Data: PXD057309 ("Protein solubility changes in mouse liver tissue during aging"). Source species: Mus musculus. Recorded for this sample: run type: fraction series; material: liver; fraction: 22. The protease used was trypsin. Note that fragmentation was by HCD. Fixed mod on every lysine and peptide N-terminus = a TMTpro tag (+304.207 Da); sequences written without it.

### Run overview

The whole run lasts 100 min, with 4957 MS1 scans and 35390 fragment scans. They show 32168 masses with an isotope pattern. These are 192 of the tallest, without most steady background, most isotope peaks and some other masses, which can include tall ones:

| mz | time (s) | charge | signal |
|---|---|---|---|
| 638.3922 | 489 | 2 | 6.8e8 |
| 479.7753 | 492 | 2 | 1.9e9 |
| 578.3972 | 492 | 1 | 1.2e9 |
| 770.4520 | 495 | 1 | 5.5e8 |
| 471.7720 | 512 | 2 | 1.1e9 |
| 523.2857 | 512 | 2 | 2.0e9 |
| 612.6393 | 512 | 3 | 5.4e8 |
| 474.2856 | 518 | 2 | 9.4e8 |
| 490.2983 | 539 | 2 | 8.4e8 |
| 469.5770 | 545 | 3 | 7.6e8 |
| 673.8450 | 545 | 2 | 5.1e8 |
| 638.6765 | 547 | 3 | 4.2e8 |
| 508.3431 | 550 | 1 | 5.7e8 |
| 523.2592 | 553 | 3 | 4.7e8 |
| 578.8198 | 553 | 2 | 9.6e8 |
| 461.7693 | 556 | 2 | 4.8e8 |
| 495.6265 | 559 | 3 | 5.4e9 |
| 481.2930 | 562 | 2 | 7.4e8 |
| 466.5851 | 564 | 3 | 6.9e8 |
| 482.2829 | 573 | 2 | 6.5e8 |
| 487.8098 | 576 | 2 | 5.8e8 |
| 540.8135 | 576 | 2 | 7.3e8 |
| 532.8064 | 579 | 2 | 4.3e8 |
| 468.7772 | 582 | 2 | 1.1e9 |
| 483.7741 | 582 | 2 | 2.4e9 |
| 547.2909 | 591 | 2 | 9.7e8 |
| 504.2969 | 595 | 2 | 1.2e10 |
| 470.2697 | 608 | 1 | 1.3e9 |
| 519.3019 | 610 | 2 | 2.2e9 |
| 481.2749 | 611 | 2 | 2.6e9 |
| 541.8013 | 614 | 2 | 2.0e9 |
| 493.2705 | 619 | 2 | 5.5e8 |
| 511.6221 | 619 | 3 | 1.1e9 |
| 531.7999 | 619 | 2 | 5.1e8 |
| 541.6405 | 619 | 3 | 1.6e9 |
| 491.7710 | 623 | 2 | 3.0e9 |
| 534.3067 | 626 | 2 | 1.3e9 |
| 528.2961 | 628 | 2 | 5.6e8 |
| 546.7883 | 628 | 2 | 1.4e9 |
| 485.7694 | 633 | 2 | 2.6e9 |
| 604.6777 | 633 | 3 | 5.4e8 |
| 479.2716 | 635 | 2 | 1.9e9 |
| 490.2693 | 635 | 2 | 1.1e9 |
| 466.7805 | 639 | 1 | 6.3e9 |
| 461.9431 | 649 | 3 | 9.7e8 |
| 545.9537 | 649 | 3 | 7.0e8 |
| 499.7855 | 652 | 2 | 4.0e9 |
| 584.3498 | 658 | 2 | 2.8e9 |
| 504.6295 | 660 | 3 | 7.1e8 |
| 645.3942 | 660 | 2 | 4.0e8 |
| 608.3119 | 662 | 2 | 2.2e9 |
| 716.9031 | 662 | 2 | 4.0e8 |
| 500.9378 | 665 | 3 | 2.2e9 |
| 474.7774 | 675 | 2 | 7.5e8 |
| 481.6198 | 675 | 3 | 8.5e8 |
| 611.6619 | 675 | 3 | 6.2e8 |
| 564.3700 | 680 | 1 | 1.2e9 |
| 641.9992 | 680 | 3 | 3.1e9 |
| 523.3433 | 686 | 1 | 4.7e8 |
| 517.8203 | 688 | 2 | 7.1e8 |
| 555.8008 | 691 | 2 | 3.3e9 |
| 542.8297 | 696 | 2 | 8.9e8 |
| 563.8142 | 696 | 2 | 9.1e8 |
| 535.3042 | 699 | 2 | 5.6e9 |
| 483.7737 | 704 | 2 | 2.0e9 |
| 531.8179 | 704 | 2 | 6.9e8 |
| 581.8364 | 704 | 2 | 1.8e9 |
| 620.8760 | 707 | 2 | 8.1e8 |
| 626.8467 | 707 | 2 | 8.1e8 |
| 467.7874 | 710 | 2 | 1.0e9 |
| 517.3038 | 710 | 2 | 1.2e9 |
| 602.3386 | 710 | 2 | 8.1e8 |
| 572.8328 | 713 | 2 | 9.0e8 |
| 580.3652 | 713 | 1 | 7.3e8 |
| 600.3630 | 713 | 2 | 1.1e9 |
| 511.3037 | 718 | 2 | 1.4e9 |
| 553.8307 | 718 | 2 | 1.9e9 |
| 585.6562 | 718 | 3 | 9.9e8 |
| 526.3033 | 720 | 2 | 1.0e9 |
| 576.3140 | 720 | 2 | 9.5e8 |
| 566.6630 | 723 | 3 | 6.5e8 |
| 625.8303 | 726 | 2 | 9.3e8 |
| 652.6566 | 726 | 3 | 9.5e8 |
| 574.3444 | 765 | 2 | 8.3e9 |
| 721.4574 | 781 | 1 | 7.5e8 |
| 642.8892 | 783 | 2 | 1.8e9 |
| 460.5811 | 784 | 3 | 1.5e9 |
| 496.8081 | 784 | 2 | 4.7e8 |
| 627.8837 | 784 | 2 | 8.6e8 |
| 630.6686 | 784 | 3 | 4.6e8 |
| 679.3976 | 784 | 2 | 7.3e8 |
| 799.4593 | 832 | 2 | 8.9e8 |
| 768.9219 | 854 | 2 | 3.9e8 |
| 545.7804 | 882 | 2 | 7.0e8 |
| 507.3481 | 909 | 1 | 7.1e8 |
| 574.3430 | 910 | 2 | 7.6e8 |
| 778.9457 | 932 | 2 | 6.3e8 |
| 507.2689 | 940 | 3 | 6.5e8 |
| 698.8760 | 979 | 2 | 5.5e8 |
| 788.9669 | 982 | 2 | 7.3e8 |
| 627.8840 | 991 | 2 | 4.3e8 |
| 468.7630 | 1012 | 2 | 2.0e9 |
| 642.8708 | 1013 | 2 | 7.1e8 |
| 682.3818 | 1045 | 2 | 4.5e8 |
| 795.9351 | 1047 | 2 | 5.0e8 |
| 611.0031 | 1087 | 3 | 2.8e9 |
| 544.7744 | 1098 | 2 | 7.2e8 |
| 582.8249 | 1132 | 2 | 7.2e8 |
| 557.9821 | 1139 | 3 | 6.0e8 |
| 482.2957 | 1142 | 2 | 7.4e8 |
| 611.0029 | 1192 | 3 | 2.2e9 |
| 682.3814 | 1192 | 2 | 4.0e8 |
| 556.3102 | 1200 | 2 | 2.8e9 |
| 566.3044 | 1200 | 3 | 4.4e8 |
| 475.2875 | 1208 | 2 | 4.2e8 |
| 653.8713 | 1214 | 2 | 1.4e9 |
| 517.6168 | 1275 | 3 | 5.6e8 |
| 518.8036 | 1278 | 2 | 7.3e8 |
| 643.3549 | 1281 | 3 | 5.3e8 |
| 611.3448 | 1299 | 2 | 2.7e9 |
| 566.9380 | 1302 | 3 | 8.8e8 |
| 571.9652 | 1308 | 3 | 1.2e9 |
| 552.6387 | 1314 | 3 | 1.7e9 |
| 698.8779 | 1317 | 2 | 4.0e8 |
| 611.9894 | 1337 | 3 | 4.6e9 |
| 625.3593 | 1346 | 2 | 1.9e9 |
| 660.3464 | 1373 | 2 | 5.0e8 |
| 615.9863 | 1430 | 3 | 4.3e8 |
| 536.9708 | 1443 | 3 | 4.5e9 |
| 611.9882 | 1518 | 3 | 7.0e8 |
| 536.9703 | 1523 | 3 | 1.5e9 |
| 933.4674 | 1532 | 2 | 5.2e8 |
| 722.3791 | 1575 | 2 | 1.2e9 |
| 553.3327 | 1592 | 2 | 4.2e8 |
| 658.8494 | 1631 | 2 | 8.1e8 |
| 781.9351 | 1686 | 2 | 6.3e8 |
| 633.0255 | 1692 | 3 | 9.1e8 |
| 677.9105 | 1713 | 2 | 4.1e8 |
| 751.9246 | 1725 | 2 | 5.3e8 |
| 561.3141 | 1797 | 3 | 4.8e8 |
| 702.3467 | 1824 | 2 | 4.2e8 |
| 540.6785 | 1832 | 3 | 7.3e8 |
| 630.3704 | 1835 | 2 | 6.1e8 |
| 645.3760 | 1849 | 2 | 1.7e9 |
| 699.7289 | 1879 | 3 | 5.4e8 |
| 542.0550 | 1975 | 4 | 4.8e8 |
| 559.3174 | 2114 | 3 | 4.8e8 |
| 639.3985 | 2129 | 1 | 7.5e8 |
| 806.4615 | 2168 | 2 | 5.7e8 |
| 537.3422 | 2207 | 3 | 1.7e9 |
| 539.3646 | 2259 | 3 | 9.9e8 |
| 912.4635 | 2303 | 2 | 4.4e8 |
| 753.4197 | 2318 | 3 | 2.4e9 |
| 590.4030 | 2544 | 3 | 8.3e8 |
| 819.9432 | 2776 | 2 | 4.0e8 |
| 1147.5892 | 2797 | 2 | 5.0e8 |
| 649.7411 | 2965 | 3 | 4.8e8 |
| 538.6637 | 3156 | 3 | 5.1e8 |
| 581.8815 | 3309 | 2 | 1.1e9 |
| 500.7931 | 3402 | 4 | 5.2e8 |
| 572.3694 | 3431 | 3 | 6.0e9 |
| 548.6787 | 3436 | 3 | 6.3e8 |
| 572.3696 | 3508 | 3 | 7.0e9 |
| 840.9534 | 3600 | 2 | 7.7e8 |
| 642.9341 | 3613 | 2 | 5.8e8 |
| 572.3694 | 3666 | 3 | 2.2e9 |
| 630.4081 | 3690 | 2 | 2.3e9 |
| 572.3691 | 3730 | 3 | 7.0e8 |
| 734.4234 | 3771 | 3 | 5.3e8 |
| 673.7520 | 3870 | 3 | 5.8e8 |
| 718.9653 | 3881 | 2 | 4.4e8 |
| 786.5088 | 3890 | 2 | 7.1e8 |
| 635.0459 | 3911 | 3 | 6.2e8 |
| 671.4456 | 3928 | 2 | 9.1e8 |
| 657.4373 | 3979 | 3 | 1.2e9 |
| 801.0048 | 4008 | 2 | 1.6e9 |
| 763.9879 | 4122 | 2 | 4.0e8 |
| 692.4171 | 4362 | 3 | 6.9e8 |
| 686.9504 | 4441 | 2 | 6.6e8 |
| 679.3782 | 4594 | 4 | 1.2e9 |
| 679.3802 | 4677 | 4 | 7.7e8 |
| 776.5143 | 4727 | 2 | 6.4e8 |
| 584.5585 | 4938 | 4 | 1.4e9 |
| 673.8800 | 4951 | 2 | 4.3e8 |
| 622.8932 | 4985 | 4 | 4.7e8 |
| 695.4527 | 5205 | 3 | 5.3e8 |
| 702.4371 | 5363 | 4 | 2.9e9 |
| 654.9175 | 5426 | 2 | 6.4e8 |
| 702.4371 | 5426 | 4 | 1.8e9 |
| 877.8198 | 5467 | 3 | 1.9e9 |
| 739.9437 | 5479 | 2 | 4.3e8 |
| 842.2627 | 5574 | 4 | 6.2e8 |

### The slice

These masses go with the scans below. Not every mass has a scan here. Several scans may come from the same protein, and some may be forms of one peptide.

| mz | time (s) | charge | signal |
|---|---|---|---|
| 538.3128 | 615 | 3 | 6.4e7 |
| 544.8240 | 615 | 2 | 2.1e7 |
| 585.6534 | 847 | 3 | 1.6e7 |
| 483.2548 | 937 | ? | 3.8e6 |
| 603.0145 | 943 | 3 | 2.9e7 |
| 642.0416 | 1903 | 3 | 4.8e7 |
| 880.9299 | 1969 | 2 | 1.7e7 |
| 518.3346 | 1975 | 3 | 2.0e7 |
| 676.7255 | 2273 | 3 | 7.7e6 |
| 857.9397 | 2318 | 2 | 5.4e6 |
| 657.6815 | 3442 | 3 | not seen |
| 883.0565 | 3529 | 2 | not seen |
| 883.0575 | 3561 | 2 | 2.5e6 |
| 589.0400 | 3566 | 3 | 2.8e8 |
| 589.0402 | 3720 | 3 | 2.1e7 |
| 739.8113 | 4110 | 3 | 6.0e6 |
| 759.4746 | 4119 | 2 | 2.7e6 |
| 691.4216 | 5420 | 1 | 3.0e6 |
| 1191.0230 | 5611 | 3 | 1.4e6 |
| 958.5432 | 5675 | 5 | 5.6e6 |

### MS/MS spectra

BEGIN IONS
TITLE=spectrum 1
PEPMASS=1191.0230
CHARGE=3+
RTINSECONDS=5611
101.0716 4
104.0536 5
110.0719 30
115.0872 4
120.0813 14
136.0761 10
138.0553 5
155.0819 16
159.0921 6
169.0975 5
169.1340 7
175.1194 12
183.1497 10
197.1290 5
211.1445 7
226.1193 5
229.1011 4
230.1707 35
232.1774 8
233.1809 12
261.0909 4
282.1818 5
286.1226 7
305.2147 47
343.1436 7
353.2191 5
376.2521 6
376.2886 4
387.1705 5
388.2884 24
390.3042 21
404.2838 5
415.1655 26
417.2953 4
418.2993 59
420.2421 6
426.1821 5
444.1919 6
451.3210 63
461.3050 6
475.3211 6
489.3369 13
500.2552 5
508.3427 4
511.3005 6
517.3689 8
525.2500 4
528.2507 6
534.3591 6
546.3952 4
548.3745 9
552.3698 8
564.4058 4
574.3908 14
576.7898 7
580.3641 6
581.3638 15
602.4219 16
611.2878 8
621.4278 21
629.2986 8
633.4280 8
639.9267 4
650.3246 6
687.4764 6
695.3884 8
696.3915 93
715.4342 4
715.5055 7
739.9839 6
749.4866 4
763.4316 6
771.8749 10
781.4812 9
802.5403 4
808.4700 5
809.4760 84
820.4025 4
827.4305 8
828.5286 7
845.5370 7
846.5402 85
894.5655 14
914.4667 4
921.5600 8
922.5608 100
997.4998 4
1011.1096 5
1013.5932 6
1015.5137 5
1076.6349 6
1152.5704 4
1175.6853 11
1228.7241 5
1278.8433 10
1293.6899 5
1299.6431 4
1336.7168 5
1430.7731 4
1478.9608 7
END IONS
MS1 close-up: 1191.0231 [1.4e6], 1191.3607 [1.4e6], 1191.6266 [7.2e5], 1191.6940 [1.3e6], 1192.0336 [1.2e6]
Annotation:
- y1, 451.3210
- y2, 564.4058
- y3, 621.4278
- y4, 749.4866
- y5, 846.5402
- y6, 1278.8433
- y6^2, 639.9267
- y8, 1478.9608
- y8^2, 739.9839
- y13^2, 1011.1096
- b1, 418.2993
- b2, 581.3638
- b3, 696.3915
- b4, 809.4760
- b5, 922.5608
- b7, 1076.6349
- b9, 1336.7168
- y2-18, 546.3952
- a1, 390.3042
- a4, 781.4812
- a5, 894.5655
- internal PG, 155.0819
- internal LP-28, 183.1497
- internal LP, 211.1445
- internal PQ, 226.1193
- internal PM, 229.1011
- internal ME, 261.0909
- internal PGM, 286.1226
- internal PMN, 343.1436
- internal PGME, 415.1655
- internal TPMN, 444.1919
- internal PGMEL, 528.2507
- internal PGMELT, 629.2986
- internal SLK, 633.4280
- immonium Q, 101.0716
- immonium M, 104.0536
- immonium Y, 136.0761
- whole tag, 305.2147
Interpretation: LYDLLPGMELTPMNTVSLKPQGIK (confidence 99%)
Protein: APOBEC1 complementation factor (A1cf, Q5YD48)

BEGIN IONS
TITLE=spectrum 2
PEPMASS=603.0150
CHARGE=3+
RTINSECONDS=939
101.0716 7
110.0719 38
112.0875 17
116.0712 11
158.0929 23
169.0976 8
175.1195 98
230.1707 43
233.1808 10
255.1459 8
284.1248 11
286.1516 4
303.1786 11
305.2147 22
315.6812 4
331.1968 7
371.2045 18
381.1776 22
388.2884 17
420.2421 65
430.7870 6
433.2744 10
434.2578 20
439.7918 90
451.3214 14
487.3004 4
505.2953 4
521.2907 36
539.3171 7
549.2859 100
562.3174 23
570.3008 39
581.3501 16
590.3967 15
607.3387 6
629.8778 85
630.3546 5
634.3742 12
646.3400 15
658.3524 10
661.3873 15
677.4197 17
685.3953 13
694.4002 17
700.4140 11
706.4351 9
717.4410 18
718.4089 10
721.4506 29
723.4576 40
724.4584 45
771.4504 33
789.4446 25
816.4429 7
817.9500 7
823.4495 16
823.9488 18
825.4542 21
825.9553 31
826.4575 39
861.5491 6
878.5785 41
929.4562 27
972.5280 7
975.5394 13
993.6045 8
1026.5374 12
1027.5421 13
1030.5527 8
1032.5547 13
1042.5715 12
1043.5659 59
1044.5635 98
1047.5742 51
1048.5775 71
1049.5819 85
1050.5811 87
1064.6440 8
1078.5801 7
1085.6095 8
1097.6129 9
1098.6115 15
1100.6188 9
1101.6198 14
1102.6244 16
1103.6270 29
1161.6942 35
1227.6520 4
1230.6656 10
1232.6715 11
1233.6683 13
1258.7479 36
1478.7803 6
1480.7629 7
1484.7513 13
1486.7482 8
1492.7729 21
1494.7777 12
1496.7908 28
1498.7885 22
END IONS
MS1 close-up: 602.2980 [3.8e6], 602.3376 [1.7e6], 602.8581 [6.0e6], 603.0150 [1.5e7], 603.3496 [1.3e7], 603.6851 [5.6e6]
Annotation:
- y1, 175.1195
- y5, 878.5785
- y5^2, 439.7918
- y6, 993.6045
- y7, 1064.6440
- y8, 1161.6942
- y8^2, 581.3501
- y9, 1258.7479
- y9^2, 629.8778
- y10^2, 694.4002
- b1, 420.2421
- b2, 549.2859
- b3, 646.3400
- b6, 929.4562
- y1-17, 158.0929
- y2-17, 590.3967
- y5-17, 861.5491
- y5-18^2, 430.7870
- y10-18^2, 685.3953
- a2, 521.2907
- internal PAD, 284.1248
- internal PPAD, 381.1776
- immonium R-17, 112.0875
- whole tag, 305.2147
Interpretation: DEPPADGTLKR (confidence 99%)
Protein: Serine/threonine-protein phosphatase 5 (Ppp5c, Q60676)
Probable co-eluting peptide: EAGVQIAGR/2 at m/z 602.85, with y3 303.1786, b2 505.2953, b3 562.3174, b4 661.3873, y7 700.4140, y8 771.4504, b5 789.4446

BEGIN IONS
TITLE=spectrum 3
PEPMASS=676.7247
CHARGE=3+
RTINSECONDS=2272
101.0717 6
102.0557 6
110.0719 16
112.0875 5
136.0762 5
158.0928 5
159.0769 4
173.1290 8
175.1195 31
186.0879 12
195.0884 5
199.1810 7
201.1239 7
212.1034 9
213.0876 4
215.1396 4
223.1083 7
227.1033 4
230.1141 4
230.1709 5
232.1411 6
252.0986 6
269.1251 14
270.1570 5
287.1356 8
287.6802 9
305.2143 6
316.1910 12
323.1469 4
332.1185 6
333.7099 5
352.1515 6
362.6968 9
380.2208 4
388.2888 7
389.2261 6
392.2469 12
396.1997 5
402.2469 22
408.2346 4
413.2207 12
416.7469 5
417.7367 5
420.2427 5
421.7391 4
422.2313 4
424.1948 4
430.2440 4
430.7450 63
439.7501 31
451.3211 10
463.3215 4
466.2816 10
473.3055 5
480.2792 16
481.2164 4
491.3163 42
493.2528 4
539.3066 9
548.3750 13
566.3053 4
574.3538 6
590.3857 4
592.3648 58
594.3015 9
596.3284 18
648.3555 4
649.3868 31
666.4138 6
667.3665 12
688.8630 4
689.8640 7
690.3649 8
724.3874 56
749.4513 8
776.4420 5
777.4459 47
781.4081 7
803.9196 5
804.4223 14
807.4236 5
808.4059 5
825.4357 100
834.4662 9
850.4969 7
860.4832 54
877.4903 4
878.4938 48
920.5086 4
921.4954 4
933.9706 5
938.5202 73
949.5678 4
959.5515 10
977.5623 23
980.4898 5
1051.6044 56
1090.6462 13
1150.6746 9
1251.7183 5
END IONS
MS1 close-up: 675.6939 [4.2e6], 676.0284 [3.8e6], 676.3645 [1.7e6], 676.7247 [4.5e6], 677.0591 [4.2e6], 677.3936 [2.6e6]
Annotation:
- y1, 175.1195
- y2, 232.1411
- y4, 402.2469
- y5, 539.3066
- y5^2, 270.1570
- y6, 596.3284
- y7, 667.3665
- y8, 724.3874
- y8^2, 362.6968
- y9, 825.4357
- y9^2, 413.2207
- y10, 938.5202
- y11, 1051.6044
- y12, 1150.6746
- y13, 1251.7183
- b1, 392.2469
- b2, 491.3163
- b3, 592.3648
- b4, 649.3868
- b5, 777.4459
- b6, 878.4938
- b7, 977.5623
- b8, 1090.6462
- y1-17, 158.0928
- y9-18, 807.4236
- y9-17, 808.4059
- y10-18, 920.5086
- y10-17, 921.4954
- b2-18, 473.3055
- b3-18, 574.3538
- b6-18, 860.4832
- b7-18, 959.5515
- a2, 463.3215
- a5, 749.4513
- a6, 850.4969
- a7, 949.5678
- internal TG, 159.0769
- internal VT-28, 173.1290
- internal GQ, 186.0879
- internal GH, 195.0884
- internal VT, 201.1239
- internal QT-18, 212.1034
- internal IT, 215.1396
- internal QT, 230.1141
- internal TGQ-18, 269.1251
- internal TGQ, 287.1356
- internal GAGH, 323.1469
- immonium Q, 101.0717
- immonium H, 110.0719
- immonium R-17, 112.0875
- whole tag, 305.2143
Interpretation: SVTGQTVLITGAGHGIGR (confidence 99%)
Protein: 17-beta-hydroxysteroid dehydrogenase 13 (Hsd17b13, Q8VCR2)

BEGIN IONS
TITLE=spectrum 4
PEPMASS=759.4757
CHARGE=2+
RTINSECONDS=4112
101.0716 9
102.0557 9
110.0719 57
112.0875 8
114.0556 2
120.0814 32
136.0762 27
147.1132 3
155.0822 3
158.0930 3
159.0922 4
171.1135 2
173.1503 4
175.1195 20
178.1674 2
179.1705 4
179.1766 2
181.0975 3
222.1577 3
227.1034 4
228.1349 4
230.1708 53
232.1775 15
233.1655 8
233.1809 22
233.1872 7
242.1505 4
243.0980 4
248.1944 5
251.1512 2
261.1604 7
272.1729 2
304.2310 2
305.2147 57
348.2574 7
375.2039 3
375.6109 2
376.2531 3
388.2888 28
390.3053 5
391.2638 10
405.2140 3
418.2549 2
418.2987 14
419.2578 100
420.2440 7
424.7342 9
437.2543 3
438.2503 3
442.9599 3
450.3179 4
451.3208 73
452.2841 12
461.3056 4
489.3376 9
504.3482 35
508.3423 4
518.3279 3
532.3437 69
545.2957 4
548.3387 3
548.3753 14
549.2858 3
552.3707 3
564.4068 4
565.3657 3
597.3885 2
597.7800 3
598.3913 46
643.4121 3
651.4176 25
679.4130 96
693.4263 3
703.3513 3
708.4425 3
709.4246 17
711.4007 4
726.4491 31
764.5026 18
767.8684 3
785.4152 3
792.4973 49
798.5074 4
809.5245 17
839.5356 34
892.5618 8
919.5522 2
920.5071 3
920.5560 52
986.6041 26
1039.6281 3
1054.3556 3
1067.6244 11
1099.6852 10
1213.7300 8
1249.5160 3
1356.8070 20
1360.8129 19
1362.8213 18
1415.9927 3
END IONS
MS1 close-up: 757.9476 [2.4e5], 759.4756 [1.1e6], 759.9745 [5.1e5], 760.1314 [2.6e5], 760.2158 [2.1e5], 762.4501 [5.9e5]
Annotation:
- y1, 451.3208
- y2, 598.3913
- y3, 726.4491
- y4, 839.5356
- y5, 986.6041
- y6, 1099.6852
- b1, 419.2578
- b2, 532.3437
- b3, 679.4130
- b4, 792.4973
- b5, 920.5560
- b6, 1067.6244
- y3-18, 708.4425
- y3-17, 709.4246
- a1, 391.2638
- a2, 504.3482
- a3, 651.4176
- a4, 764.5026
- a5, 892.5618
- a6, 1039.6281
- internal IF-28, 233.1655
- internal LQ, 242.1505
- internal IF, 261.1604
- immonium Q, 101.0716
- immonium F, 120.0814
- whole tag, 305.2147
Interpretation: NIFLQFK (confidence 99%)
Protein: Double-stranded RNA-specific adenosine deaminase (Adar, Q99MU3)

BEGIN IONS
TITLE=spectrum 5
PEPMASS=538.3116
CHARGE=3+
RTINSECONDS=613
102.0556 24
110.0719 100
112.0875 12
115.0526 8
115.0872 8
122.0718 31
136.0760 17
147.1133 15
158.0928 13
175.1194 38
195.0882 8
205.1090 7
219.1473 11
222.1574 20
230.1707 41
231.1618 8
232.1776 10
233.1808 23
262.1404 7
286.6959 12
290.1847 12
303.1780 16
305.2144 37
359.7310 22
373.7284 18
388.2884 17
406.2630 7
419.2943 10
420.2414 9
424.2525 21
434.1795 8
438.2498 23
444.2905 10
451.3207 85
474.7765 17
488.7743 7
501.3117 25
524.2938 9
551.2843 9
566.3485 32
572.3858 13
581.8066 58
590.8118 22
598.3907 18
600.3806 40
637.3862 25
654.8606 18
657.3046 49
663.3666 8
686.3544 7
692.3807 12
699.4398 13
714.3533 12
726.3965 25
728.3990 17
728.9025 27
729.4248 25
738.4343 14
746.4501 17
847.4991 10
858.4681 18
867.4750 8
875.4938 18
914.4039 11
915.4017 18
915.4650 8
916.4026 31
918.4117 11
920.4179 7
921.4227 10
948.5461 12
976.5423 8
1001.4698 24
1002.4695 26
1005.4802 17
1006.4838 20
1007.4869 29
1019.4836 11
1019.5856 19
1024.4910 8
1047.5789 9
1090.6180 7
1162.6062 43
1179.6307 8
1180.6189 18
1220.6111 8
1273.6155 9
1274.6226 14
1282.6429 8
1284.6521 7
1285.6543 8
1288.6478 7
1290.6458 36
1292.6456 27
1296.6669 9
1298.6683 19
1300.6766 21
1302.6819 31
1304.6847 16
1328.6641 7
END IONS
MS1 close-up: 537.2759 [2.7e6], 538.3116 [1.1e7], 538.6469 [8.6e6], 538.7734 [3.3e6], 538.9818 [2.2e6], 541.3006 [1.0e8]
Annotation:
- y1, 451.3207
- y2, 566.3485
- y3, 637.3862
- y4, 738.4343
- y5, 867.4750
- b1^2, 231.1618
- b4, 746.4501
- b4^2, 373.7284
- b5, 875.4938
- b5^2, 438.2498
- b6, 976.5423
- b6^2, 488.7743
- b7, 1047.5789
- b7^2, 524.2938
- b8, 1162.6062
- b8^2, 581.8066
- b2-17, 501.3117
- b3-17, 600.3806
- b4-17, 729.4248
- b5-17, 858.4681
- a5, 847.4991
- a6, 948.5461
- a7, 1019.5856
- immonium E, 102.0556
- immonium R-17, 112.0875
- whole tag, 305.2144
Interpretation: RGVEETADK (confidence 99%)
Protein: 17-beta-hydroxysteroid dehydrogenase 13 (Hsd17b13, Q8VCR2)

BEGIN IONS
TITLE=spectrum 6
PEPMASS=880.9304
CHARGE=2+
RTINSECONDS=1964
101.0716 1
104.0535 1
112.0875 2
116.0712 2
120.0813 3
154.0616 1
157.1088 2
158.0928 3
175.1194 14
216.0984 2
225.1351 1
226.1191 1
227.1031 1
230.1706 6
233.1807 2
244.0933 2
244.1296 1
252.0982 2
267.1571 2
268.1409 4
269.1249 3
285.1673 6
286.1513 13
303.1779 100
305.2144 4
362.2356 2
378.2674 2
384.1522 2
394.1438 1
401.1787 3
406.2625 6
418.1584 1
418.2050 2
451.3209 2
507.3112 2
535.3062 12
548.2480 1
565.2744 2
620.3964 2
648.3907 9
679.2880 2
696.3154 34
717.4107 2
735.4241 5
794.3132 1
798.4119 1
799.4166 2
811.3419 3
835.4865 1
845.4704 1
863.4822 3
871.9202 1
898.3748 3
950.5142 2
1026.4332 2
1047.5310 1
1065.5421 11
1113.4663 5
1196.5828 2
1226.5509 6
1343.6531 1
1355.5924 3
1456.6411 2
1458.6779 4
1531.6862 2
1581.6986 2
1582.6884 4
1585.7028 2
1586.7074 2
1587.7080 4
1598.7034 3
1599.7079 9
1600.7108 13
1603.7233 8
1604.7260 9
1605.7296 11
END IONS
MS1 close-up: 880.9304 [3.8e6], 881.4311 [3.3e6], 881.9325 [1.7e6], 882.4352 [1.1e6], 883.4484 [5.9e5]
Annotation:
- y1, 175.1194
- y2, 303.1779
- y3, 418.2050
- y4, 565.2744
- y5, 696.3154
- y6, 811.3419
- y7, 898.3748
- y8, 1026.4332
- y9, 1113.4663
- y10, 1226.5509
- y11, 1355.5924
- b1, 406.2625
- b2, 535.3062
- b3, 648.3907
- b4, 735.4241
- b5, 863.4822
- b6, 950.5142
- b7, 1065.5421
- b8, 1196.5828
- b9, 1343.6531
- b10, 1458.6779
- y1-18, 157.1088
- y1-17, 158.0928
- y2-18, 285.1673
- y2-17, 286.1513
- y3-17, 401.1787
- y4-17, 548.2480
- y5-17, 679.2880
- y6-17, 794.3132
- b4-18, 717.4107
- b5-18, 845.4704
- b7-18, 1047.5310
- a1, 378.2674
- a2, 507.3112
- a3, 620.3964
- a5, 835.4865
- precursor-18^2, 871.9202
- internal SQ, 216.0984
- internal DQ, 244.0933
- internal DMF, 394.1438
- internal SQSD, 418.1584
- immonium Q, 101.0716
- immonium M, 104.0535
- immonium R-17, 112.0875
- immonium F, 120.0813
- whole tag, 305.2144
Interpretation: TELSQSDMFDQR (confidence 99%)
Protein: Eukaryotic peptide chain release factor subunit 1 (Etf1, Q8BWY3)

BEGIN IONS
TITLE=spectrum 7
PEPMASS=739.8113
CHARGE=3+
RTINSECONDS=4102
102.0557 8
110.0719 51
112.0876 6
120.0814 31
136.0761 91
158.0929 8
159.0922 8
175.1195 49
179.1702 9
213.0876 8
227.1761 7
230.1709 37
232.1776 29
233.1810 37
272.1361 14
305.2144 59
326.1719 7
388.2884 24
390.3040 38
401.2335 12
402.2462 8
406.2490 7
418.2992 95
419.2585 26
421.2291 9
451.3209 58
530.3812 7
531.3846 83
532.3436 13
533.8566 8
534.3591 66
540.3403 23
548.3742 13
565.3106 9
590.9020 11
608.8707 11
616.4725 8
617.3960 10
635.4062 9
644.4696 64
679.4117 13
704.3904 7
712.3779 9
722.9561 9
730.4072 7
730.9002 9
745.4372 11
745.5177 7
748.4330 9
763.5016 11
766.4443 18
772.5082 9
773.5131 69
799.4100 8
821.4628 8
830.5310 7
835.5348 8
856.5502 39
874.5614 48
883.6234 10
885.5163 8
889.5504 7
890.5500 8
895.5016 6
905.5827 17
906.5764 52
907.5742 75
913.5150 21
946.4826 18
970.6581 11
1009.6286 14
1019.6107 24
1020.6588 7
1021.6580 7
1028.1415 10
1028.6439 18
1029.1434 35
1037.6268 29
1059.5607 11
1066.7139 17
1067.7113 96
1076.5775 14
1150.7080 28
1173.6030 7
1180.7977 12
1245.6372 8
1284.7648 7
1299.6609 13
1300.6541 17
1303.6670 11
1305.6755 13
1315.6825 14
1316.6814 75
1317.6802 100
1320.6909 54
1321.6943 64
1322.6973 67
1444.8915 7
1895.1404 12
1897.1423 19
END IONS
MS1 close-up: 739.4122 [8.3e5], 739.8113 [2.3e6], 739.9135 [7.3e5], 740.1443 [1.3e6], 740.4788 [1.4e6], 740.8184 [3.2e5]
Annotation:
- y1, 451.3209
- y2, 883.6234
- y3, 970.6581
- y4, 1067.7113
- y4^2, 534.3591
- y5, 1180.7977
- y5^2, 590.9020
- y7^2, 722.9561
- b1, 418.2992
- b2, 531.3846
- b3, 644.4696
- b4, 773.5131
- b5, 874.5614
- b6, 1037.6268
- b7, 1150.7080
- b5-18, 856.5502
- b6-18, 1019.6107
- a1, 390.3040
- a3, 616.4725
- a4, 745.5177
- a6, 1009.6286
- internal PSK, 617.3960
- immonium E, 102.0557
- immonium Y, 136.0761
- whole tag, 305.2144
Interpretation: LLLETYLPSKK (confidence 99%)
Protein: Nucleolar protein 56 (Nop56, Q9D6Z1)
Probable co-eluting peptide: NIFSFYLNR/2 at m/z 739.41, with y1 175.1195, y3 402.2462, b2 532.3436, y4 565.3106, b3 679.4117, y5 712.3779, b4 766.4443, y6 799.4100, b5 913.5150, y7 946.4826, y8 1059.5607, b6 1076.5775

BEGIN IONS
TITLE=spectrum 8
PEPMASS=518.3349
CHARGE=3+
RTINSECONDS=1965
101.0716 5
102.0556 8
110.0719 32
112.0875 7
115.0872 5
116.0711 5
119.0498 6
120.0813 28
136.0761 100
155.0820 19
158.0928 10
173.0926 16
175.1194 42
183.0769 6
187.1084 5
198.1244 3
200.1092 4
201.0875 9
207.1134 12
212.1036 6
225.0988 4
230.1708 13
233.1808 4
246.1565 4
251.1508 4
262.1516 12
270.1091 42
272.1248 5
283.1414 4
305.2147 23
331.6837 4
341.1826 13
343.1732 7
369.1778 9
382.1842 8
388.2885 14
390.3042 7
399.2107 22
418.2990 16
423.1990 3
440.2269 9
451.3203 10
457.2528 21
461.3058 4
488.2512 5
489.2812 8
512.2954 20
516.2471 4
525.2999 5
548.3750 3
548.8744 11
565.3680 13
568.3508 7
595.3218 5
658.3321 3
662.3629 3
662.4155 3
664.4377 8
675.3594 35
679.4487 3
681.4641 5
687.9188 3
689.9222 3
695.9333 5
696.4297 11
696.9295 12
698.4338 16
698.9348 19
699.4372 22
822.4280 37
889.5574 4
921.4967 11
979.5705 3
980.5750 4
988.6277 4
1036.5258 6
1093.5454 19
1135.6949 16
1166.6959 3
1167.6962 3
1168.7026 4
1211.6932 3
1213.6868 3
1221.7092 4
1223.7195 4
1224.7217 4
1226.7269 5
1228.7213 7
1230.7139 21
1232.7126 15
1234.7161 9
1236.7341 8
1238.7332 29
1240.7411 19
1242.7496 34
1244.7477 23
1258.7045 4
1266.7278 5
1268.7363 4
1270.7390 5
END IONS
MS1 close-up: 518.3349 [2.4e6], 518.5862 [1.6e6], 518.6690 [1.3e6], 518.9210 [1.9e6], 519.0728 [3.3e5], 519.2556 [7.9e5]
Annotation:
- y1, 175.1194
- y2, 246.1565
- y4, 457.2528
- y5, 889.5574
- y6, 988.6277
- y7, 1135.6949
- y7^2, 568.3508
- b1, 418.2990
- b2, 565.3680
- b3, 664.4377
- b4^2, 548.8744
- y1-17, 158.0928
- y3-17, 343.1732
- y4-17, 440.2269
- a1, 390.3042
- immonium R-17, 112.0875
- immonium F, 120.0813
- whole tag, 305.2147
Interpretation: IFVKPNAR (confidence 99%)
Protein: Exosome complex component 10 (Exosc10, P56960)

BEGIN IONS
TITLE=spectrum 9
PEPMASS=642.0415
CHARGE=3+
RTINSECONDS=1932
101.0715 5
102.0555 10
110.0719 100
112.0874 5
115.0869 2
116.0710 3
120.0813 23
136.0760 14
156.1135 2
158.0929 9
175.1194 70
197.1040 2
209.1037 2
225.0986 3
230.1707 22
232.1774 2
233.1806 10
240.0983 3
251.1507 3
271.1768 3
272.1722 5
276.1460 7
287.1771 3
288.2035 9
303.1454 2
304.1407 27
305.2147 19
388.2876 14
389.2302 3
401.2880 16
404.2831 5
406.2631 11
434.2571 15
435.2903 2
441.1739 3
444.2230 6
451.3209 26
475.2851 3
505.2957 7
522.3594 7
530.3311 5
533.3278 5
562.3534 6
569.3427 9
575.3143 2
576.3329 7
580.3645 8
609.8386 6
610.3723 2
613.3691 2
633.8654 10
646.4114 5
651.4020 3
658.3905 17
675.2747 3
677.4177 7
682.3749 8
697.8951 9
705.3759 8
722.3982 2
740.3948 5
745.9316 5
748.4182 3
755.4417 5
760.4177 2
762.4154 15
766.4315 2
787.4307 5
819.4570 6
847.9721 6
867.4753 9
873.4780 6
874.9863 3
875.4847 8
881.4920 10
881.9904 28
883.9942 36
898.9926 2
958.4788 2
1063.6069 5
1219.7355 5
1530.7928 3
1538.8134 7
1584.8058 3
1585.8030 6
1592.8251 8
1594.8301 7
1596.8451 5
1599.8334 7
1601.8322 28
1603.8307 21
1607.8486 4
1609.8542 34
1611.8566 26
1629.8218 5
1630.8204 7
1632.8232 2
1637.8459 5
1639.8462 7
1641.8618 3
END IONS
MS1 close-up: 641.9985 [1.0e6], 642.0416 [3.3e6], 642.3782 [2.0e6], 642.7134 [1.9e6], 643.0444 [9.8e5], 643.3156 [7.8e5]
Annotation:
- y1, 175.1194
- y2, 288.2035
- y3, 401.2880
- y4, 530.3311
- y5, 658.3905
- y6, 787.4307
- y7, 1219.7355
- y7^2, 610.3723
- y10^2, 745.9316
- b1, 434.2571
- b2, 505.2957
- b3, 576.3329
- b4, 705.3759
- b5^2, 569.3427
- b6^2, 633.8654
- b7^2, 697.8951
- b8^2, 762.4154
- y1-17, 158.0929
- y2-17, 271.1768
- a1, 406.2631
- internal EKEQ, 819.4570
- immonium Q, 101.0715
- immonium E, 102.0555
- immonium R-17, 112.0874
- whole tag, 305.2147
Interpretation: EAAEKEQELLR (confidence 99%)
Protein: Guanylate-binding protein 7 (Gbp7, Q91Z40)

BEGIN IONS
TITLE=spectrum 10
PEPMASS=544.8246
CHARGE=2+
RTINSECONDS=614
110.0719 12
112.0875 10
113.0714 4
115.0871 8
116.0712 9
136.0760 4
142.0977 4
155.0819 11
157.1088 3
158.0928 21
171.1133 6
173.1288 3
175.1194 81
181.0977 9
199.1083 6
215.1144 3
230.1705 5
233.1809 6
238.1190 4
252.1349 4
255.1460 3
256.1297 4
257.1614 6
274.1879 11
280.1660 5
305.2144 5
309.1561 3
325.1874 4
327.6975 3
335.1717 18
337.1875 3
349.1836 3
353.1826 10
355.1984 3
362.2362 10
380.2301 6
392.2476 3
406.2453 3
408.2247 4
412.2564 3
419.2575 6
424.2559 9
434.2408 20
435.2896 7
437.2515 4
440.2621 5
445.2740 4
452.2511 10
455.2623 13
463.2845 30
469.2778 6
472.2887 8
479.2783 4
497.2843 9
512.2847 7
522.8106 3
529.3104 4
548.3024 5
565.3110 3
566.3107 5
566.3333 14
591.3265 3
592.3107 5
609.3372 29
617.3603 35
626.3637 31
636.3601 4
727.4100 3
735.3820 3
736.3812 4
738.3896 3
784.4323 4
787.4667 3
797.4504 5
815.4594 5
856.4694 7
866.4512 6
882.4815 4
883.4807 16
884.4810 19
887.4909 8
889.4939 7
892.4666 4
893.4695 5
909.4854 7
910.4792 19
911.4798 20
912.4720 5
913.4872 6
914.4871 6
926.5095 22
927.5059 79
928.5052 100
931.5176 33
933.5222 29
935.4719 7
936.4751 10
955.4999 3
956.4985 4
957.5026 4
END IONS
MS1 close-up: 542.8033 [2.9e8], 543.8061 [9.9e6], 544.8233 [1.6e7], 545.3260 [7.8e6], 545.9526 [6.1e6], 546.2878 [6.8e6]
Annotation:
- y1, 175.1194
- y2, 274.1879
- y4, 472.2887
- y5, 529.3104
- y6, 626.3637
- y7, 727.4100
- b1, 362.2362
- b2, 463.2845
- b4, 617.3603
- b6, 815.4594
- y1-18, 157.1088
- y1-17, 158.0928
- y2-17, 257.1614
- y4-17, 455.2623
- y5-17, 512.2847
- y6-17, 609.3372
- b2-18, 445.2740
- b6-18, 797.4504
- a2, 435.2896
- a6, 787.4667
- internal TPG-18, 238.1190
- internal PGP, 252.1349
- internal TPG, 256.1297
- internal TPGP, 353.1826
- internal GPTV, 355.1984
- internal PGPTV, 452.2511
- immonium R-17, 112.0875
- whole tag, 305.2144
Interpretation: GTPGPTVR (confidence 99%)
Protein: Calpain-5 (Capn5, O08688)

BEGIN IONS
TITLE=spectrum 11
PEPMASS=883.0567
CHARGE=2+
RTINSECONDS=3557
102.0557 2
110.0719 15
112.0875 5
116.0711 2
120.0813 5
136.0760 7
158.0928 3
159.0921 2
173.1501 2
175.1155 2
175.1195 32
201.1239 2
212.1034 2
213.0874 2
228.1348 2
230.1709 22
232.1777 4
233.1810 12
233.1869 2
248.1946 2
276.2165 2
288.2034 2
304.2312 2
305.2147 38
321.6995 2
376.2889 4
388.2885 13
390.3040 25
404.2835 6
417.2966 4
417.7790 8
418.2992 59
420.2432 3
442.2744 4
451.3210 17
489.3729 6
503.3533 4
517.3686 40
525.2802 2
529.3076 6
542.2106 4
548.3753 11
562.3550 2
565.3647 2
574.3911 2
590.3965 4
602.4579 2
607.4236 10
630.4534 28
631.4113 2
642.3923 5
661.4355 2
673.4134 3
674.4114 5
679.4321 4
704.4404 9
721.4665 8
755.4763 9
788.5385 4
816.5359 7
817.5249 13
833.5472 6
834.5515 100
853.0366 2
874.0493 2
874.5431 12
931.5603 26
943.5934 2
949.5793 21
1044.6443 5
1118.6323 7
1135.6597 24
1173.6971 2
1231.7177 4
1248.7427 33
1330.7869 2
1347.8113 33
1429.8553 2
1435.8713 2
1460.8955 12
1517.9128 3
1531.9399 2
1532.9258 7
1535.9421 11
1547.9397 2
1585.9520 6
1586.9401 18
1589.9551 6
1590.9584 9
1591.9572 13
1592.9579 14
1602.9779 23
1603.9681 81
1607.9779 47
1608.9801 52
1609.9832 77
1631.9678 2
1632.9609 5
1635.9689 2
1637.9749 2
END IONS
Annotation:
- y1, 175.1195
- y2, 607.4236
- y3, 721.4665
- y4, 834.5515
- y4^2, 417.7790
- y5, 949.5793
- y6, 1135.6597
- y7, 1248.7427
- y8, 1347.8113
- y8^2, 674.4114
- b1, 418.2992
- b2, 517.3686
- b3, 630.4534
- b4, 816.5359
- b5, 931.5603
- b6, 1044.6443
- y1-17, 158.0928
- y2-17, 590.3965
- y3-17, 704.4404
- y4-17, 817.5249
- y6-17, 1118.6323
- y7-17, 1231.7177
- y8-17, 1330.7869
- a1, 390.3040
- a2, 489.3729
- a3, 602.4579
- a4, 788.5385
- precursor-18^2, 874.0493
- precursor-17^2, 874.5431
- internal IN, 228.1348
- immonium R-17, 112.0875
- immonium W, 159.0921
- whole tag, 305.2147
Interpretation: LVLWDINKR (confidence 99%)
Protein: 17-beta-hydroxysteroid dehydrogenase 13 (Hsd17b13, Q8VCR2)

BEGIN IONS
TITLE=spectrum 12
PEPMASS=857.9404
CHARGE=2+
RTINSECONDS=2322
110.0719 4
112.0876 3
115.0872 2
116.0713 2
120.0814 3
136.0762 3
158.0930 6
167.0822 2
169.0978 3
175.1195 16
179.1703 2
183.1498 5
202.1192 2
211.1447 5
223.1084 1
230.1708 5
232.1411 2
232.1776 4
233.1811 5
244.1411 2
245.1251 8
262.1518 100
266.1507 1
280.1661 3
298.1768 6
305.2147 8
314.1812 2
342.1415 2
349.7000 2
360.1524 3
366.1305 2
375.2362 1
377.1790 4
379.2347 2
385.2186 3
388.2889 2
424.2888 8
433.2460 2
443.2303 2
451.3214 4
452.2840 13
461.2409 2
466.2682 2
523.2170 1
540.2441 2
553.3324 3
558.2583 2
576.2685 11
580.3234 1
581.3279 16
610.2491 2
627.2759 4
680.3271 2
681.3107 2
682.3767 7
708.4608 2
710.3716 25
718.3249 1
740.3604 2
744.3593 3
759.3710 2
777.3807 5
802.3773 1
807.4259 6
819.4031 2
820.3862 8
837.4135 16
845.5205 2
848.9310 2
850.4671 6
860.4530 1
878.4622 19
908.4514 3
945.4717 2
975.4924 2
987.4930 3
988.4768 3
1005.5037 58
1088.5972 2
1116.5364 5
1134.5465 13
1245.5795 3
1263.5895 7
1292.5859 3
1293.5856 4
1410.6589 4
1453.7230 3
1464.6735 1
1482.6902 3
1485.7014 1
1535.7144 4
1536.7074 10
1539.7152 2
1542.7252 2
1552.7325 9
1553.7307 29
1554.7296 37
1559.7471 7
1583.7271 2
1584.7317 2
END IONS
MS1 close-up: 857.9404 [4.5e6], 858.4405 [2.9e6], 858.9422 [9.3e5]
Annotation:
- y1, 175.1195
- y2, 262.1518
- y3, 377.1790
- y4, 540.2441
- y5, 627.2759
- y6, 740.3604
- y7, 837.4135
- y8, 908.4514
- y9, 1005.5037
- y10, 1134.5465
- y11, 1263.5895
- b1, 452.2840
- b2, 581.3279
- b3, 710.3716
- b4, 807.4259
- b5, 878.4622
- b7, 1088.5972
- b10, 1453.7230
- y1-17, 158.0930
- y2-18, 244.1411
- y2-17, 245.1251
- y3-17, 360.1524
- y4-17, 523.2170
- y5-17, 610.2491
- y7-18, 819.4031
- y7-17, 820.3862
- y9-18, 987.4930
- y9-17, 988.4768
- y10-18, 1116.5364
- y11-18, 1245.5795
- b5-18, 860.4530
- a1, 424.2888
- a2, 553.3324
- a3, 682.3767
- a5, 850.4671
- precursor-18^2, 848.9310
- internal PA, 169.0978
- internal PL-28, 183.1498
- internal PL, 211.1447
- internal PAP, 266.1507
- internal PLS-18, 280.1661
- internal PLS, 298.1768
- internal SYD, 366.1305
- internal PAPL, 379.2347
- internal PLSY, 461.2409
- internal PAPLS, 466.2682
- internal PLSYD, 576.2685
- immonium R-17, 112.0876
- immonium F, 120.0814
- immonium Y, 136.0762
- whole tag, 305.2147
Interpretation: FEEPAPLSYDSR (confidence 99%)
Protein: Tight junction protein 1 (Tjp1, P39447)

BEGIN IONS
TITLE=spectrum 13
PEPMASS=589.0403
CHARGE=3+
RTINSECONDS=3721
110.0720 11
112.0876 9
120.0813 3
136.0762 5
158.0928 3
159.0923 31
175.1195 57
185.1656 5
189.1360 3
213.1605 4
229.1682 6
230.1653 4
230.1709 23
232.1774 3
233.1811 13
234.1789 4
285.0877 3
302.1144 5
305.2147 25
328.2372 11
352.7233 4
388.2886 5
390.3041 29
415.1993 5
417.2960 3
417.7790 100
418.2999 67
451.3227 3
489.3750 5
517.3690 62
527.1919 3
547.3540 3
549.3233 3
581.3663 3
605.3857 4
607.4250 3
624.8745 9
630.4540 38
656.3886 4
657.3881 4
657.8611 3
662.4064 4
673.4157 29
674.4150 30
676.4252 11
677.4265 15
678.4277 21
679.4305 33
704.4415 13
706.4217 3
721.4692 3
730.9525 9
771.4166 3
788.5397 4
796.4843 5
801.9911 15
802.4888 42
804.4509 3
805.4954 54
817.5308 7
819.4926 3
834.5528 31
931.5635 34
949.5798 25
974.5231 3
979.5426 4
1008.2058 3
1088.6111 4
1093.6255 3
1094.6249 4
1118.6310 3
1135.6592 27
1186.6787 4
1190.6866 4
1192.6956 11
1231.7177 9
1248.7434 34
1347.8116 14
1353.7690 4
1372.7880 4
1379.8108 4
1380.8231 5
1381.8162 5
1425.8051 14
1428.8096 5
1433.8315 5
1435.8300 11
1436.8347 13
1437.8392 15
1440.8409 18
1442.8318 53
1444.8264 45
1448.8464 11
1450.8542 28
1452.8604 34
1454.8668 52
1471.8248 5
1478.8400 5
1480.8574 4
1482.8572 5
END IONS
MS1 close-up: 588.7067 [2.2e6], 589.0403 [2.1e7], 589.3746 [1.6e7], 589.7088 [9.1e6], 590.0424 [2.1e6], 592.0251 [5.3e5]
Same neutral mass as scan 11, at another charge, but 3 min later. The peaks in common include scan 11's y3, y4, y4^2, y5, y6, y7, y8 and y8^2.
Annotation:
- y1, 175.1195
- y2, 607.4250
- y3, 721.4692
- y4, 834.5528
- y4^2, 417.7790
- y5, 949.5798
- y6, 1135.6592
- y7, 1248.7434
- y7^2, 624.8745
- y8, 1347.8116
- y8^2, 674.4150
- b1, 418.2999
- b2, 517.3690
- b3, 630.4540
- b5, 931.5635
- y1-17, 158.0928
- y3-17, 704.4415
- y3-17^2, 352.7233
- y4-17, 817.5308
- y6-17, 1118.6310
- y7-17, 1231.7177
- a1, 390.3041
- a2, 489.3750
- internal VL-28, 185.1656
- internal VL, 213.1605
- internal WD, 302.1144
- internal LWD, 415.1993
- internal NK, 547.3540
- immonium R-17, 112.0876
- immonium W, 159.0923
- whole tag, 305.2147
Interpretation: LVLWDINKR (confidence 99%)
Protein: 17-beta-hydroxysteroid dehydrogenase 13 (Hsd17b13, Q8VCR2)

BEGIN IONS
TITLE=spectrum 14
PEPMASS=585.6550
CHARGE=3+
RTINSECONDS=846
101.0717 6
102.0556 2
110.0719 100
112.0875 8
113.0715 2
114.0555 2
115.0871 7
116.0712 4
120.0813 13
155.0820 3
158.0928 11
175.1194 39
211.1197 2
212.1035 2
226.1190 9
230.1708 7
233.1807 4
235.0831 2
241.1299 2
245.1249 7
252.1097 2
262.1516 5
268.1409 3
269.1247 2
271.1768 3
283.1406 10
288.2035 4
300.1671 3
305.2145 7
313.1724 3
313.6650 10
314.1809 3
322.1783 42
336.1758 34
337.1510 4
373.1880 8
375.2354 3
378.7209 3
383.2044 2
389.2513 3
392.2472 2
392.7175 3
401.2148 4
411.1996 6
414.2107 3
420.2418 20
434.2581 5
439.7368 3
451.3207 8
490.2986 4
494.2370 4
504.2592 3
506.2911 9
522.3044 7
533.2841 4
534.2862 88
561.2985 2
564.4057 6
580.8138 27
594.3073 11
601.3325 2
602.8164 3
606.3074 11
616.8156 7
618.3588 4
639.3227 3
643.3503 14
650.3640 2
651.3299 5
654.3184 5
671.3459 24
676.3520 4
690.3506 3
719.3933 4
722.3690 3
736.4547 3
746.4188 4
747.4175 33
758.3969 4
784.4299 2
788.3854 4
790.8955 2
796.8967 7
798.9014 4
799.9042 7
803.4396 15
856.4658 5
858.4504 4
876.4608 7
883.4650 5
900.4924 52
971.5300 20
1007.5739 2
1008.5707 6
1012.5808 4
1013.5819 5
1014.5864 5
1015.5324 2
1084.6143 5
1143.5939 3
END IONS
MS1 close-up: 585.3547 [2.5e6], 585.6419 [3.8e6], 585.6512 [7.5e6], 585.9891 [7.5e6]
Annotation:
- y1, 175.1194
- y2, 288.2035
- y3, 389.2513
- y4, 490.2986
- y5, 618.3588
- y6, 746.4188
- y7, 803.4396
- y8, 900.4924
- y9, 971.5300
- y10, 1084.6143
- b1, 420.2418
- b2, 534.2862
- b3, 671.3459
- b3^2, 336.1758
- b4, 784.4299
- b4^2, 392.7175
- y1-17, 158.0928
- y2-17, 271.1768
- y5-17, 601.3325
- y8-17, 883.4650
- b3-17, 654.3184
- a1, 392.2472
- a2, 506.2911
- a3, 643.3503
- internal PG, 155.0820
- internal APG, 226.1190
- internal NH, 252.1097
- internal PGQ, 283.1406
- internal PGQQ, 411.1996
- immonium Q, 101.0717
- immonium H, 110.0719
- immonium R-17, 112.0875
- whole tag, 305.2145
Interpretation: DNHLAPGQQTTLR (confidence 99%)
Protein: Complement C3 (C3, P01027)
Probable co-eluting peptide: SSDGAREPQFISR/3 at m/z 585.31, with y2 262.1516, y3 375.2354, y4 522.3044, b3 594.3073, y5 650.3640, b4 651.3299, b5 722.3690, y6 747.4175, y7 876.4608

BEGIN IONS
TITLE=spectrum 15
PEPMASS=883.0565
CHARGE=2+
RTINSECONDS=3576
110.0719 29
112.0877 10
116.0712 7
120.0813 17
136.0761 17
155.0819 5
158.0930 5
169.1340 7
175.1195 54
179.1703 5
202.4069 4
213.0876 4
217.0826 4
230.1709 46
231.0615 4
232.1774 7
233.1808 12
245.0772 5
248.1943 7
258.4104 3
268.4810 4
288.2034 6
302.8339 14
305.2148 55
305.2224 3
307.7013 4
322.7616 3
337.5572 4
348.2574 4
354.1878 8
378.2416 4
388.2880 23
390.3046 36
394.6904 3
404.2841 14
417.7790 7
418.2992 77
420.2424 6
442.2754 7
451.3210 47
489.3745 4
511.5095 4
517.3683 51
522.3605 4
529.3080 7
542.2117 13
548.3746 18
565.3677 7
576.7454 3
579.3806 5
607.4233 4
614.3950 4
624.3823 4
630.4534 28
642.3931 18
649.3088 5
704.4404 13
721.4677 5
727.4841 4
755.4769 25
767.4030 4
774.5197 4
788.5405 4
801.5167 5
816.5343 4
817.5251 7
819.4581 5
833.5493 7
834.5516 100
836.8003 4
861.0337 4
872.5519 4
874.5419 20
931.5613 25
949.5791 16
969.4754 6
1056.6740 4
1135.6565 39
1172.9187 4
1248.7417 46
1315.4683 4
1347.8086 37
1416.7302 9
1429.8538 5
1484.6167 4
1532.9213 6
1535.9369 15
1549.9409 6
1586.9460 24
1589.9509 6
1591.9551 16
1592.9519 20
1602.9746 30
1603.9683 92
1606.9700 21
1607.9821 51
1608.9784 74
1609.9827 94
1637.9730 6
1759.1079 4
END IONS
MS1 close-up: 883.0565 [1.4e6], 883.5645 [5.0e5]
Same precursor as scan 11 and at about the same time. Recurring here: scan 11's y2, y3, y4, y4^2, y5, y6, y7 and y8.
Annotation:
- y1, 175.1195
- y2, 607.4233
- y3, 721.4677
- y4, 834.5516
- y4^2, 417.7790
- y5, 949.5791
- y6, 1135.6565
- y7, 1248.7417
- y8, 1347.8086
- b1, 418.2992
- b2, 517.3683
- b3, 630.4534
- b4, 816.5343
- b5, 931.5613
- y1-17, 158.0930
- y3-17, 704.4404
- y4-17, 817.5251
- a1, 390.3046
- a2, 489.3745
- a4, 788.5405
- precursor-17^2, 874.5419
- immonium R-17, 112.0877
- whole tag, 305.2148
Interpretation: LVLWDINKR (confidence 99%)
Protein: 17-beta-hydroxysteroid dehydrogenase 13 (Hsd17b13, Q8VCR2)

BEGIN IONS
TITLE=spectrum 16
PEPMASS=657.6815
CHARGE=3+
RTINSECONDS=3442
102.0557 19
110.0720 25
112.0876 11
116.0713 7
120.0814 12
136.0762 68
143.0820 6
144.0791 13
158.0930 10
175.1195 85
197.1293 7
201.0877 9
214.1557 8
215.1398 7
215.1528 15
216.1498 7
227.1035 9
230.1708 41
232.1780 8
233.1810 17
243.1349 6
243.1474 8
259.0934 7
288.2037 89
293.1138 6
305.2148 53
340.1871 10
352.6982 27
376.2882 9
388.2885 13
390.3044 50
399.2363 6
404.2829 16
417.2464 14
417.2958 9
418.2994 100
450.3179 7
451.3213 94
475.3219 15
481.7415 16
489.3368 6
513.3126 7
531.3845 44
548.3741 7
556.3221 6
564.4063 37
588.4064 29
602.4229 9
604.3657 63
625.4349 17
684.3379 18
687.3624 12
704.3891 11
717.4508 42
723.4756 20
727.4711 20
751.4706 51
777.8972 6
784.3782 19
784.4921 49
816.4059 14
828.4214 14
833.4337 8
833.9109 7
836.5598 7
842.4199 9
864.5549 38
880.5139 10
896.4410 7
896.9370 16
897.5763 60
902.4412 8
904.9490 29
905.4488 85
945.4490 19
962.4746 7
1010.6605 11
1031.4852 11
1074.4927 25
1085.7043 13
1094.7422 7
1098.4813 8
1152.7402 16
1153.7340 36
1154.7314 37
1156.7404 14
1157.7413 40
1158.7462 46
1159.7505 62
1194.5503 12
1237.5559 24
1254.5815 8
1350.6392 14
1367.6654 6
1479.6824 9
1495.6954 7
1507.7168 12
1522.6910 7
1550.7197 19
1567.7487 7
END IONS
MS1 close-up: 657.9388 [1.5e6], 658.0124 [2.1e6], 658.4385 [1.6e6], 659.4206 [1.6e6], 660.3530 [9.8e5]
Annotation:
- y1, 175.1195
- y2, 288.2037
- y3, 417.2464
- y5, 704.3891
- y5^2, 352.6982
- y6, 833.4337
- y7, 962.4746
- y7^2, 481.7415
- y9, 1254.5815
- y10, 1367.6654
- y10^2, 684.3379
- y12, 1567.7487
- y12^2, 784.3782
- b1, 404.2829
- b2, 475.3219
- b3, 604.3657
- b4, 717.4508
- b5, 880.5139
- b10^2, 777.8972
- b11^2, 842.4199
- y1-17, 158.0930
- y3-18, 399.2363
- y4-17, 556.3221
- y5-17, 687.3624
- y6-17, 816.4059
- y7-17, 945.4490
- y8-17, 1074.4927
- y9-17, 1237.5559
- y10-17, 1350.6392
- y11-17, 1479.6824
- y12-17, 1550.7197
- b11-17^2, 833.9109
- a1, 376.2882
- immonium E, 102.0557
- immonium R-17, 112.0876
- immonium Y, 136.0762
- whole tag, 305.2148
Interpretation: VAELYEEEMRELR (confidence 99%)
Protein: Desmin (Des, P31001)

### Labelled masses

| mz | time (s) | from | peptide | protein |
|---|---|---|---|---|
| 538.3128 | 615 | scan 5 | RGVEETADK | Hsd17b13 |
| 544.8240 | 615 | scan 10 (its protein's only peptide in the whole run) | GTPGPTVR | Capn5 (rests on one peptide) |
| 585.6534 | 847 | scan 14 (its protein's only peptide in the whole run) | DNHLAPGQQTTLR | C3 (rests on one peptide) |
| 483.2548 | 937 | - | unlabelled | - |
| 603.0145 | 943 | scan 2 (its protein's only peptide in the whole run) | DEPPADGTLKR | Ppp5c (rests on one peptide) |
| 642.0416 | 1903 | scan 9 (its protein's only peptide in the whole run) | EAAEKEQELLR | Gbp7 (rests on one peptide) |
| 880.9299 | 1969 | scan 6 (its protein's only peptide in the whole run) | TELSQSDMFDQR | Etf1 (rests on one peptide) |
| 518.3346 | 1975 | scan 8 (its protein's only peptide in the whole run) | IFVKPNAR | Exosc10 (rests on one peptide) |
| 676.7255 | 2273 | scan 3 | SVTGQTVLITGAGHGIGR | Hsd17b13 |
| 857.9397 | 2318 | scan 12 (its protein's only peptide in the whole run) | FEEPAPLSYDSR | Tjp1 (rests on one peptide) |
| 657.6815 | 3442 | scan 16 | VAELYEEEMRELR | Des |
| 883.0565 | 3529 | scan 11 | LVLWDINKR | Hsd17b13 |
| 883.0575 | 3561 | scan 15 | LVLWDINKR | Hsd17b13 |
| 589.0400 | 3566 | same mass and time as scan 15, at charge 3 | LVLWDINKR | Hsd17b13 |
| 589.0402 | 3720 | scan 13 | LVLWDINKR | Hsd17b13 |
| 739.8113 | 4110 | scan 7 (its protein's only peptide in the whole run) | LLLETYLPSKK | Nop56 (rests on one peptide) |
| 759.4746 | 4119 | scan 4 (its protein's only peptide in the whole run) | NIFLQFK | Adar (rests on one peptide) |
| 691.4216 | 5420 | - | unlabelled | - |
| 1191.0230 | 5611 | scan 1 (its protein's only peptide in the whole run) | LYDLLPGMELTPMNTVSLKPQGIK | A1cf (rests on one peptide) |
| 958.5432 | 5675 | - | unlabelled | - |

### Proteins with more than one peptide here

- Scans 3, 5, 11, 13 and 15: 3 peptides of 17-beta-hydroxysteroid dehydrogenase 13 (Hsd17b13, Q8VCR2). These scans cover residues 33-50 and 63-79 of its 304 residues.